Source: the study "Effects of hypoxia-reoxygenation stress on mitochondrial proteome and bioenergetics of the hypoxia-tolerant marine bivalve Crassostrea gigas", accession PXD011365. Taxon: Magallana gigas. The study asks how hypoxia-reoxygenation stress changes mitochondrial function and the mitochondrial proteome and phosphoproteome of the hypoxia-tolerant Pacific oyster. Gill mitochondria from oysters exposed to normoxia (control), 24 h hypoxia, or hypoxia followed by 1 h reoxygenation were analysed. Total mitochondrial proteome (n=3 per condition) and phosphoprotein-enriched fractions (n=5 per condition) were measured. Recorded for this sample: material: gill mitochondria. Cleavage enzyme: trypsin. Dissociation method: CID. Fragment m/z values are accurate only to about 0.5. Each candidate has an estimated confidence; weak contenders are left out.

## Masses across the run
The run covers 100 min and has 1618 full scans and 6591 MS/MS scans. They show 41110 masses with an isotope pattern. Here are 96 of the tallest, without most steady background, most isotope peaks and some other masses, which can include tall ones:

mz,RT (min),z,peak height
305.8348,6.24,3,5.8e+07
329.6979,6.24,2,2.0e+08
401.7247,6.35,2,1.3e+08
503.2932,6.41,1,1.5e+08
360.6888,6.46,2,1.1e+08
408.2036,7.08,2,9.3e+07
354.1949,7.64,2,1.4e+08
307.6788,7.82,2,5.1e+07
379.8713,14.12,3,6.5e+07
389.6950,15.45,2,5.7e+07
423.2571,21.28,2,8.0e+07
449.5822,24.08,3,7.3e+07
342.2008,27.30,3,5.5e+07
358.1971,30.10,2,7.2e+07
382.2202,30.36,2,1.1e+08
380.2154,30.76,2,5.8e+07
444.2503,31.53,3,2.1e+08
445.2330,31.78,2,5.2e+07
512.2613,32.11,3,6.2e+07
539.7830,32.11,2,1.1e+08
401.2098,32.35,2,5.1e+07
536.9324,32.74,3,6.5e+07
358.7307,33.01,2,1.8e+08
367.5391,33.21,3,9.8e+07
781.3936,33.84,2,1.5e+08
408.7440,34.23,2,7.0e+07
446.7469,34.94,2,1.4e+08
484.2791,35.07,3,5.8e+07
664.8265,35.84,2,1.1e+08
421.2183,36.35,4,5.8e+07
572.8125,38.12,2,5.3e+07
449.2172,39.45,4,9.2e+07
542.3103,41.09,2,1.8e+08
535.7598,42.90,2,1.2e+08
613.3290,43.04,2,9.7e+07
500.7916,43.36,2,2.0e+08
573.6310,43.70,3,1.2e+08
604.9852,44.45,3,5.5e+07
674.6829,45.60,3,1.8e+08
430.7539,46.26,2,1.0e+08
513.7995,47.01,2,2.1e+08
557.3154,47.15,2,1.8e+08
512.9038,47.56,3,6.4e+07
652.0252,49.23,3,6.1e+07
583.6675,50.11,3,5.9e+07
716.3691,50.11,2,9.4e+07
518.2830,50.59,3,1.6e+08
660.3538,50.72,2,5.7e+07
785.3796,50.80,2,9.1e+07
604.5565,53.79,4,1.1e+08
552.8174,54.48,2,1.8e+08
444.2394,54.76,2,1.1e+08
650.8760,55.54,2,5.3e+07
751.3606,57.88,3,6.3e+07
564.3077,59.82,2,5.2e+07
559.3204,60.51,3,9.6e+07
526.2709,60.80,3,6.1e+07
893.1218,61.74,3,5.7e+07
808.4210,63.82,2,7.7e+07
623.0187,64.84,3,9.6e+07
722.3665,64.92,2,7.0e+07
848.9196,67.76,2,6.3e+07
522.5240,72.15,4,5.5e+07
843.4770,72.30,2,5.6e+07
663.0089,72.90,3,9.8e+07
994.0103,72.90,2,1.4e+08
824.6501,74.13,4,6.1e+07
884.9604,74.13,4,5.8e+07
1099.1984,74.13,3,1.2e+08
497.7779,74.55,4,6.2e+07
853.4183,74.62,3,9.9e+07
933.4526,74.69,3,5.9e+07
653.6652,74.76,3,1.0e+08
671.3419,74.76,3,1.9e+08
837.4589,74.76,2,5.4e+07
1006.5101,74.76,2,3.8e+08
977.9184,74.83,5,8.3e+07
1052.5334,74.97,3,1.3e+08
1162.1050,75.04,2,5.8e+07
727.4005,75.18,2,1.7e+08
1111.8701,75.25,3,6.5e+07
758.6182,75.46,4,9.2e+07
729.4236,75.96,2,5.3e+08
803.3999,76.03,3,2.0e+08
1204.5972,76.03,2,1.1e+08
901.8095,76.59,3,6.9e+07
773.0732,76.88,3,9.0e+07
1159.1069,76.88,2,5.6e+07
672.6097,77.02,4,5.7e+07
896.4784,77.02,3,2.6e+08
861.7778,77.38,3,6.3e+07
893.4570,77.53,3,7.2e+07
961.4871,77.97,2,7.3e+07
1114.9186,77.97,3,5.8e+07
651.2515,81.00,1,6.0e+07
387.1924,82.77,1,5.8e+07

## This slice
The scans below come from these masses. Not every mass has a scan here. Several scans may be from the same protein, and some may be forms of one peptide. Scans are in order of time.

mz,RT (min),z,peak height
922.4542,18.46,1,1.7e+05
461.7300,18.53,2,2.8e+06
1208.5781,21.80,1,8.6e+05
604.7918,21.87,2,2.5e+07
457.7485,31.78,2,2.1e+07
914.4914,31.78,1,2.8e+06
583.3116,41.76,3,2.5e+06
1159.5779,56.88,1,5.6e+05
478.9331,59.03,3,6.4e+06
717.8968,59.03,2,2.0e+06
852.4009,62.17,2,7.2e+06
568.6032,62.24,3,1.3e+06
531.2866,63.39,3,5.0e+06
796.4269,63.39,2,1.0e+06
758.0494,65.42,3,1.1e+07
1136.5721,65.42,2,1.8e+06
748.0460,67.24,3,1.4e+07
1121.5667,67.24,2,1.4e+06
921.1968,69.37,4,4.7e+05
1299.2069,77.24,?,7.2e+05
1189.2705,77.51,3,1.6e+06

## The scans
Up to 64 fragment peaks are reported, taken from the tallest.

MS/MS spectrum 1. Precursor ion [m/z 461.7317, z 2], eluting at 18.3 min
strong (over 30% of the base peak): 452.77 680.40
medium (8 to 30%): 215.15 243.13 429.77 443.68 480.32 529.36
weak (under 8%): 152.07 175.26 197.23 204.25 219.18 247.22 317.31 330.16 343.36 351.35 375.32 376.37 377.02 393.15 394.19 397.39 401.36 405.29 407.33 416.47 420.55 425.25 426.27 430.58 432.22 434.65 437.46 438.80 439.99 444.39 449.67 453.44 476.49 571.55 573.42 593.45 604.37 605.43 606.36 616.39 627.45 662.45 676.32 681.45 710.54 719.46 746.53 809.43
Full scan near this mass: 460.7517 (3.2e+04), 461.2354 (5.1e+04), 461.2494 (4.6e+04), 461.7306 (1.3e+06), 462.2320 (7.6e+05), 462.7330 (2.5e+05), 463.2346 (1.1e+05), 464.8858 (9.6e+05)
Leading candidate: LESLEM(+15.99)GK (99%)
Fragment annotation: 351.35 y3, 480.32 y4, 593.45 y5, 680.40 y6, 809.43 y7, 243.13 b2, 330.16 b3, 719.46 b6, 662.45 y6-H2O, 425.25 b4-H2O, 215.15 a2, 452.77 precursor-H2O²⁺, 681.45 y6+i

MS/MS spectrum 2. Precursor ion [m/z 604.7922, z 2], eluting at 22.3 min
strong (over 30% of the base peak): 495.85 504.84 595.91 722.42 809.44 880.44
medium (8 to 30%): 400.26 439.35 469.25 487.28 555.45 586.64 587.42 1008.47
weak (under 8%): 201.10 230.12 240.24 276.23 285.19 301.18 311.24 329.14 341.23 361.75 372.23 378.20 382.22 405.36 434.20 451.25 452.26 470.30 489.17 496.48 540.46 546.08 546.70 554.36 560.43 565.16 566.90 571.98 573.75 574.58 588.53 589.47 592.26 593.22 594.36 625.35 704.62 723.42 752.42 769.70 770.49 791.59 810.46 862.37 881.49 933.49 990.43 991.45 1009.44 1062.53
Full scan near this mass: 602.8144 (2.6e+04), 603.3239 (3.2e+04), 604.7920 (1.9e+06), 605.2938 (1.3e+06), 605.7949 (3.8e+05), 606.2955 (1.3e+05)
Leading candidate: VTQASPADYEK (99%)
Fragment annotation: 276.23 y2, 439.35 y3, 554.36 y4, 625.35 y5, 722.42 y6, 361.75 y6²⁺, 809.44 y7, 405.36 y7²⁺, 880.44 y8, 1008.47 y9, 504.84 y9²⁺, 555.45 y10²⁺, 201.10 b2, 329.14 b3, 400.26 b4, 487.28 b5, 770.49 b8, 933.49 b9, 1062.53 b10, 862.37 y8-H2O, 990.43 y9-H2O, 991.45 y9-NH3, 495.85 y9-H2O²⁺, 311.24 b3-H2O, 382.22 b4-H2O, 469.25 b5-H2O, 752.42 b8-H2O, 301.18 a3, 372.23 a4, 595.91 precursor-H2O²⁺, 723.42 y6+i, 810.46 y7+i, 881.49 y8+i, 1009.44 y9+i

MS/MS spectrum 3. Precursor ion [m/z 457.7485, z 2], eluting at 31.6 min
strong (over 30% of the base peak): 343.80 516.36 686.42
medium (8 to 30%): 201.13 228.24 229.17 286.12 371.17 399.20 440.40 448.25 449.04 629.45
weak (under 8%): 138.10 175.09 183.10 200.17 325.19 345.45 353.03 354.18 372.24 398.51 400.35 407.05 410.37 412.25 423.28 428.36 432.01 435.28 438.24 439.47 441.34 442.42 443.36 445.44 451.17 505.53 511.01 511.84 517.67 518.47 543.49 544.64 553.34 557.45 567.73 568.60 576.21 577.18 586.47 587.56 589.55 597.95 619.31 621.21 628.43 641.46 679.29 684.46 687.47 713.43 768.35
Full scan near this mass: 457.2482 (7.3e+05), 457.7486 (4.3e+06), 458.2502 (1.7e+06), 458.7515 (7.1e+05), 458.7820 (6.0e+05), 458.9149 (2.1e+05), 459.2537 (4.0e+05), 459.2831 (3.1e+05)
Leading candidate: DLGLGPTNK (98%)
Fragment annotation: 516.36 y5, 629.45 y6, 686.42 y7, 343.80 y7²⁺, 229.17 b2, 286.12 b3, 399.20 b4, 438.24 b5-H2O, 201.13 a2, 371.17 a4, 428.36 a5, 449.04 precursor-H2O²⁺, 687.47 y7+i

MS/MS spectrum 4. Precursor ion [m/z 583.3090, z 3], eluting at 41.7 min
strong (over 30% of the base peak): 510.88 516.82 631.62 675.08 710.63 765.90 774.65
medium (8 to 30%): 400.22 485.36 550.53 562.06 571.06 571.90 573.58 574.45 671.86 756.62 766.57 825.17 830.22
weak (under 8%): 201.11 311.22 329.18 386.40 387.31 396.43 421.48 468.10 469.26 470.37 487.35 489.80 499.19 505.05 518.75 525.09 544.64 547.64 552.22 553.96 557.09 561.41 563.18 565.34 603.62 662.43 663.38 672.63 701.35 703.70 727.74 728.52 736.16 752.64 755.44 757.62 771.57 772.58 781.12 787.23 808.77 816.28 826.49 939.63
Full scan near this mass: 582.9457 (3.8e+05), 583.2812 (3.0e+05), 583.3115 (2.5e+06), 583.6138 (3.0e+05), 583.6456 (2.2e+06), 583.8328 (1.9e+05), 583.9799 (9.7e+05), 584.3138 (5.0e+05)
Against scan 2, this peptide measures about 539.34 Da heavier. Recurring here: scan 2's b3 and b4. Moved by the same mass, divided by the ion's charge: scan 2's y7²⁺ to 675.08 (y13²⁺ here), y9²⁺ to 774.65 (y15²⁺ here), y10²⁺ to 825.17 (y16²⁺ here).
Leading candidate: VTQASPADYEKAVVAAK (99%)
Fragment annotation: 489.80 y9²⁺, 675.08 y13²⁺, 710.63 y14²⁺, 774.65 y15²⁺, 516.82 y15³⁺, 825.17 y16²⁺, 550.53 y16³⁺, 329.18 b3, 400.22 b4, 765.90 b15²⁺, 671.86 b13-H2O²⁺, 631.62 y12²⁺ or b12²⁺

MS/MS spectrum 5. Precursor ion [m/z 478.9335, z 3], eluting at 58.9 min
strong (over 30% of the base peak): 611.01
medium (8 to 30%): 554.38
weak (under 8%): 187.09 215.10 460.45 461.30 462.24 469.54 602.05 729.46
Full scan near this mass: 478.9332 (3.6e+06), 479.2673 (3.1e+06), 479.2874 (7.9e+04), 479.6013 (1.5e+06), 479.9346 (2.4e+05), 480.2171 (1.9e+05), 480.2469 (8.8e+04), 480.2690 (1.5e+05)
Leading candidate: TLLGKLESLEM(+15.99)GK (90%)
Fragment annotation: 554.38 y10²⁺, 611.01 y11²⁺, 215.10 b2, 602.05 y11-H2O²⁺, 469.54 b9-H2O²⁺

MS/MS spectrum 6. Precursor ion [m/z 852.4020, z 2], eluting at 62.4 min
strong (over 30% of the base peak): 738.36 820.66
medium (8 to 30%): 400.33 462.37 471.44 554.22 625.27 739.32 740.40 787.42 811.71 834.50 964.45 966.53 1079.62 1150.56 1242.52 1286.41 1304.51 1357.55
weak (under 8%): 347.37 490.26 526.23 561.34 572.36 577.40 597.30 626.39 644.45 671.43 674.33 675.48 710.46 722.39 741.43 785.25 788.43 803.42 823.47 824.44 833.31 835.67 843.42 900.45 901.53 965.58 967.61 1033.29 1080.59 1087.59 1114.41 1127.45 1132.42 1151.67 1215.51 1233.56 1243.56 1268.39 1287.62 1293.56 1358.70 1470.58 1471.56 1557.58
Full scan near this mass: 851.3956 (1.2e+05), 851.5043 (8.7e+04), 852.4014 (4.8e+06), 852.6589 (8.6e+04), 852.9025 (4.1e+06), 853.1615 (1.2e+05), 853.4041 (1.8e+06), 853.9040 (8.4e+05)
Leading candidate: EAWETWTEVTAPQR (99%)
Fragment annotation: 400.33 y3, 471.44 y4, 572.36 y5, 671.43 y6, 901.53 y8, 1087.59 y9, 803.42 b6, 1132.42 b9, 1233.56 b10, 1304.51 b11, 554.22 y5-H2O, 1114.41 b9-H2O, 1215.51 b10-H2O, 1286.41 b11-H2O, 843.42 precursor-H2O²⁺

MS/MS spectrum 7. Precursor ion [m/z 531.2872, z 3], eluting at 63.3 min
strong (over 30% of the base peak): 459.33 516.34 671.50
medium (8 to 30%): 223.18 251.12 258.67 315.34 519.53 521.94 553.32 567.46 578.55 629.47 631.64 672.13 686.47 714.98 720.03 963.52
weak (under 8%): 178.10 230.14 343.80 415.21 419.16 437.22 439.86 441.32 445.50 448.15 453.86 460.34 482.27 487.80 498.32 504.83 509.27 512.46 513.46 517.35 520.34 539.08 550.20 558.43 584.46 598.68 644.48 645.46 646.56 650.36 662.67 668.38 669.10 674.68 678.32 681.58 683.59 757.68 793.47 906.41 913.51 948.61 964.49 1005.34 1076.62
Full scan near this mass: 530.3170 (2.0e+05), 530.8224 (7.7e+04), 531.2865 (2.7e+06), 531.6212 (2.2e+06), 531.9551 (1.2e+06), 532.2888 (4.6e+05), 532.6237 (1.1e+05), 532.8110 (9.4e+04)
Relative to scan 3, the neutral mass is about 677.36 Da heavier. The peaks in common include that scan's y5, y6, y7 and y7²⁺. Shifted by that mass: scan 3's b3 to 963.52 (b8 here), b4 to 1076.62 (b9 here).
Leading candidate: YSWLKDLGLGPTNK (99%)
Fragment annotation: 459.33 y4, 230.14 y4²⁺, 516.34 y5, 258.67 y5²⁺, 629.47 y6, 315.34 y6²⁺, 686.47 y7, 343.80 y7²⁺, 521.94 y10²⁺, 578.55 y11²⁺, 671.50 y12²⁺, 714.98 y13²⁺, 251.12 b2, 437.22 b3, 678.32 b5, 793.47 b6, 453.86 b7²⁺, 963.52 b8, 482.27 b8²⁺, 1076.62 b9, 567.46 b10²⁺, 441.32 y4-H2O, 498.32 y5-H2O, 668.38 y7-H2O, 223.18 a2, 460.34 y4+i, 517.35 y5+i, 964.49 b8+i

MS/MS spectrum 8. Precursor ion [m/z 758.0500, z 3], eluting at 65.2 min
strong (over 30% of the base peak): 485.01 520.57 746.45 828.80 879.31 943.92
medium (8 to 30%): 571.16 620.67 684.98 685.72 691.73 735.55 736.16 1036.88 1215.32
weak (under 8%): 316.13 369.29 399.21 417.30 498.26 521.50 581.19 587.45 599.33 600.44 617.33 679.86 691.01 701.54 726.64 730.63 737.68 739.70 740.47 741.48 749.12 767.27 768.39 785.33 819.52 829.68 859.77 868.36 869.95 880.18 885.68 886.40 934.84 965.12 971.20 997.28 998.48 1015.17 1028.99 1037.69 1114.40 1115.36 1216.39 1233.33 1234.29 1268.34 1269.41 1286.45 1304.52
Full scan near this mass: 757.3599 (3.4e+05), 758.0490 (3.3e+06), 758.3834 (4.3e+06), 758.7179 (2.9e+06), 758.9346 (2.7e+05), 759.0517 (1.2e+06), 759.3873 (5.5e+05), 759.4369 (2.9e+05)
Leading candidate: EAWETWTEVTAPQRGEILR (99%)
Fragment annotation: 485.01 y8²⁺, 520.57 y9²⁺, 571.16 y10²⁺, 620.67 y11²⁺, 684.98 y12²⁺, 735.55 y13²⁺, 828.80 y14²⁺, 879.31 y15²⁺, 943.92 y16²⁺, 1036.88 y17²⁺, 691.73 y17³⁺, 369.29 b3-H2O, 498.26 b4-H2O, 599.33 b5-H2O, 785.33 b6-H2O, 886.40 b7-H2O, 1114.40 b9-H2O, 685.72 y17-H2O³⁺ or y17-NH3³⁺, 600.44 b5-H2O+i, 1115.36 b9-H2O+i

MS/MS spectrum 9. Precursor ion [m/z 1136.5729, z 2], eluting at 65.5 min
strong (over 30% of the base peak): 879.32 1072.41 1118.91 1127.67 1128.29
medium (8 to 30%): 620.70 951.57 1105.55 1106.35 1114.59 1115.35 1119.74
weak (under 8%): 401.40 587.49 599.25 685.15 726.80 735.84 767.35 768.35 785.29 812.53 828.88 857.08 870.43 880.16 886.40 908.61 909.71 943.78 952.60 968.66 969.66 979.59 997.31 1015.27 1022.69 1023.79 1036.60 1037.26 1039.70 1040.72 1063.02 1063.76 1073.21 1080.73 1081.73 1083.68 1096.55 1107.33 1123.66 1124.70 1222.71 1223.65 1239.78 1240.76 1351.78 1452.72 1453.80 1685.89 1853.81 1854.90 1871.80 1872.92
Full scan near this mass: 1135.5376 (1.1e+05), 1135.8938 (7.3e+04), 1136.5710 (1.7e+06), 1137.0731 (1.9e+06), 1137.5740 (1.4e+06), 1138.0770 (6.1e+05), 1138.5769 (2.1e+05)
Same neutral mass as scan 8, at another charge and at about the same time. The peaks in common include that scan's y11²⁺, y15²⁺, y16²⁺ and y17²⁺.
Leading candidate: EAWETWTEVTAPQRGEILR (99%)
Fragment annotation: 401.40 y3, 587.49 y5, 968.66 y8, 1039.70 y9, 1239.78 y11, 620.70 y11²⁺, 879.32 y15²⁺, 943.78 y16²⁺, 1036.60 y17²⁺, 1072.41 y18²⁺, 1685.89 b14, 1871.80 b16, 951.57 y8-NH3, 1022.69 y9-NH3, 1123.66 y10-NH3, 1222.71 y11-NH3, 1351.78 y12-NH3, 1452.72 y13-NH3, 599.25 b5-H2O, 886.40 b7-H2O, 1114.59 b9-H2O, 1853.81 b16-H2O, 1127.67 precursor-H2O²⁺, 952.60 y8-NH3+i, 969.66 y8+i, 1023.79 y9-NH3+i, 1040.72 y9+i, 1124.70 y10-NH3+i, 1223.65 y11-NH3+i, 1240.76 y11+i, 1453.80 y13-NH3+i, 1872.92 b16+i

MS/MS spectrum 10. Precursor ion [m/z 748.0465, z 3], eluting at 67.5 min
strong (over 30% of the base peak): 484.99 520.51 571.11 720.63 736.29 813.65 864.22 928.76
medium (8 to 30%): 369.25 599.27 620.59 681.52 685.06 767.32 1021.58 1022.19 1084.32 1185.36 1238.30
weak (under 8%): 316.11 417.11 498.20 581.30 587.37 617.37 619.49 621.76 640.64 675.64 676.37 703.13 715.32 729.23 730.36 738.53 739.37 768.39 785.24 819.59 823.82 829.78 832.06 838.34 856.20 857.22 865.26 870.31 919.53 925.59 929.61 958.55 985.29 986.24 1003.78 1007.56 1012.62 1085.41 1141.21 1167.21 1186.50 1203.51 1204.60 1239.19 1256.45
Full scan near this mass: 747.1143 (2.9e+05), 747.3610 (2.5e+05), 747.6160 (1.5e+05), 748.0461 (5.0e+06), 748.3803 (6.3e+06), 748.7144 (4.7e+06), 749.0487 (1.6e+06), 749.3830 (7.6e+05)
Leading candidate: EAWETWAEVTAPQRGEILR (99%)
Fragment annotation: 484.99 y8²⁺, 520.51 y9²⁺, 571.11 y10²⁺, 620.59 y11²⁺, 685.06 y12²⁺, 720.63 y13²⁺, 813.65 y14²⁺, 864.22 y15²⁺, 928.76 y16²⁺, 1021.58 y17²⁺, 681.52 y17³⁺, 617.37 b5, 1203.51 b10, 919.53 y16-H2O²⁺, 1012.62 y17-H2O²⁺, 369.25 b3-H2O, 498.20 b4-H2O, 599.27 b5-H2O, 785.24 b6-H2O, 985.29 b8-H2O, 986.24 b8-H2O+i, 1204.60 b10+i

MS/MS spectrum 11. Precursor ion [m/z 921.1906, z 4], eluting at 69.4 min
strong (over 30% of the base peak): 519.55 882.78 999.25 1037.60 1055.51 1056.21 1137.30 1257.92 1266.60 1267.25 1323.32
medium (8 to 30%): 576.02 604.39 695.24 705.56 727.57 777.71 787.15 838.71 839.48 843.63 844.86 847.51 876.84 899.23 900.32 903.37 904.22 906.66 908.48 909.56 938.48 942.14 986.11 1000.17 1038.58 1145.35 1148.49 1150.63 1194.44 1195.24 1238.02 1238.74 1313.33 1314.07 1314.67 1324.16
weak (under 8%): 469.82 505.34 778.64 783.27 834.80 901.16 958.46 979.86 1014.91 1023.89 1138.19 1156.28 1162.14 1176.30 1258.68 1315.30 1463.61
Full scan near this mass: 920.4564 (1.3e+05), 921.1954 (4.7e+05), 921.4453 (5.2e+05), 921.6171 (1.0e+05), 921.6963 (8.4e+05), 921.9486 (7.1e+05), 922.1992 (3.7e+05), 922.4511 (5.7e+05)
Leading candidate: VVLKDGDPNVIGSDYINANFITMDEDSSADPNKK (90%)
Fragment annotation: 906.66 y16²⁺, 942.14 y17²⁺, 999.25 y18²⁺, 1055.51 y19²⁺, 1137.30 y20²⁺, 1194.44 y21²⁺, 1238.02 y22²⁺, 1266.60 y23²⁺, 1323.32 y24²⁺, 882.78 y24³⁺, 986.11 y27³⁺, 1162.14 y32³⁺, 727.57 b7, 938.48 b9, 469.82 b9²⁺, 1037.60 b10, 519.55 b10²⁺, 1150.63 b11, 576.02 b11²⁺, 604.39 b12²⁺, 705.56 b14²⁺, 787.15 b15²⁺, 843.63 b16²⁺, 900.32 b17²⁺, 1038.58 b10+i

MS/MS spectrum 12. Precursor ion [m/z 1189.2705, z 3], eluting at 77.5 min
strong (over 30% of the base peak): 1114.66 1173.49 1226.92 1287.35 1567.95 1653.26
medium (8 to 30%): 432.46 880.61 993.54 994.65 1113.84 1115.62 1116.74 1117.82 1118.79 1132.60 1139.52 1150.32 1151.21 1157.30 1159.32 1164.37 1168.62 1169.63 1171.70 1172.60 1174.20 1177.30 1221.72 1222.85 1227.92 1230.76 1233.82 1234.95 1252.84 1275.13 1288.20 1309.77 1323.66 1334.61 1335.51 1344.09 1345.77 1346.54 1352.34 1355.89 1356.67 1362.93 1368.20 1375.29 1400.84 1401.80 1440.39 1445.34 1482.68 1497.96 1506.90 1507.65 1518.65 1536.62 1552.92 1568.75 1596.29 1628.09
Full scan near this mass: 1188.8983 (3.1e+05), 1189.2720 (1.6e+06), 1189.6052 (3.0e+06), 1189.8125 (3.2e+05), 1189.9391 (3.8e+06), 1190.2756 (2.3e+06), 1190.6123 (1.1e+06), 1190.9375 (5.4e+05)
Leading candidate: LESLEMGKILPEGEGEVQEYIDIIDYAVGLSR (90%)
Fragment annotation: 432.46 y4, 880.61 y8, 993.54 y9, 1221.72 y11, 1113.84 y20²⁺, 1226.92 y22²⁺, 1114.66 b10, 1116.74 b20²⁺, 1173.49 b21²⁺, 1230.76 b22²⁺, 1287.35 b23²⁺, 1344.09 b24²⁺, 1482.68 b26²⁺, 1518.65 b27²⁺, 1567.95 b28²⁺, 1596.29 b29²⁺, 1653.26 b30²⁺, 1164.37 b21-H2O²⁺, 1497.96 y13 or y27²⁺, 994.65 y9+i, 1115.62 b10+i, 1222.85 y11+i

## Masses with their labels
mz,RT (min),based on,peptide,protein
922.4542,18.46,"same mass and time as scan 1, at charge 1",LESLEM(+15.99)GK,aldehyde dehydrogenase (NAD(+)) (K1RNB6)
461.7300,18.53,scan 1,LESLEM(+15.99)GK,aldehyde dehydrogenase (NAD(+)) (K1RNB6)
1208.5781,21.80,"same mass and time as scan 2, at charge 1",VTQASPADYEK,aldehyde dehydrogenase (NAD(+)) (K1RNB6)
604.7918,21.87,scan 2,VTQASPADYEK,aldehyde dehydrogenase (NAD(+)) (K1RNB6)
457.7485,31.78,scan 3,DLGLGPTNK,aldehyde dehydrogenase (NAD(+)) (K1RNB6)
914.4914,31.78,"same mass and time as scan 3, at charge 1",DLGLGPTNK,aldehyde dehydrogenase (NAD(+)) (K1RNB6)
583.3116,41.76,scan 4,VTQASPADYEKAVVAAK,aldehyde dehydrogenase (NAD(+)) (K1RNB6)
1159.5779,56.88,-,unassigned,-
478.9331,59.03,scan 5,TLLGKLESLEM(+15.99)GK,aldehyde dehydrogenase (NAD(+)) (K1RNB6)
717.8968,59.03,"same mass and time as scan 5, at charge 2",TLLGKLESLEM(+15.99)GK,aldehyde dehydrogenase (NAD(+)) (K1RNB6)
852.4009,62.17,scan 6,EAWETWTEVTAPQR,aldehyde dehydrogenase (NAD(+)) (K1RNB6)
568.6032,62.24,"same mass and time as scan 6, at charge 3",EAWETWTEVTAPQR,aldehyde dehydrogenase (NAD(+)) (K1RNB6)
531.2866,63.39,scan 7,YSWLKDLGLGPTNK,aldehyde dehydrogenase (NAD(+)) (K1RNB6)
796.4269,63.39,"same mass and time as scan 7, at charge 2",YSWLKDLGLGPTNK,aldehyde dehydrogenase (NAD(+)) (K1RNB6)
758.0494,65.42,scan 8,EAWETWTEVTAPQRGEILR,aldehyde dehydrogenase (NAD(+)) (K1RNB6)
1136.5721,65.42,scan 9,EAWETWTEVTAPQRGEILR,aldehyde dehydrogenase (NAD(+)) (K1RNB6)
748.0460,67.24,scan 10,EAWETWAEVTAPQRGEILR,a variant or close relative of aldehyde dehydrogenase (NAD(+)) (K1RNB6)
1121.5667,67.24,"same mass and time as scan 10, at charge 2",EAWETWAEVTAPQRGEILR,a variant or close relative of aldehyde dehydrogenase (NAD(+)) (K1RNB6)
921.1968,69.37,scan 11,VVLKDGDPNVIGSDYINANFITMDEDSSADPNKK,protein-tyrosine-phosphatase (K1RKL1)
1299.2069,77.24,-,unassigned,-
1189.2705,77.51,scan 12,LESLEMGKILPEGEGEVQEYIDIIDYAVGLSR,aldehyde dehydrogenase (NAD(+)) (K1RNB6)

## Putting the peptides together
- Scans 1, 2, 3, 4, 5, 6, 7, 8, 9, 10 and 12: 10 peptides of aldehyde dehydrogenase (NAD(+)) (CGI_10015523, K1RNB6, Magallana gigas) or of its close relatives.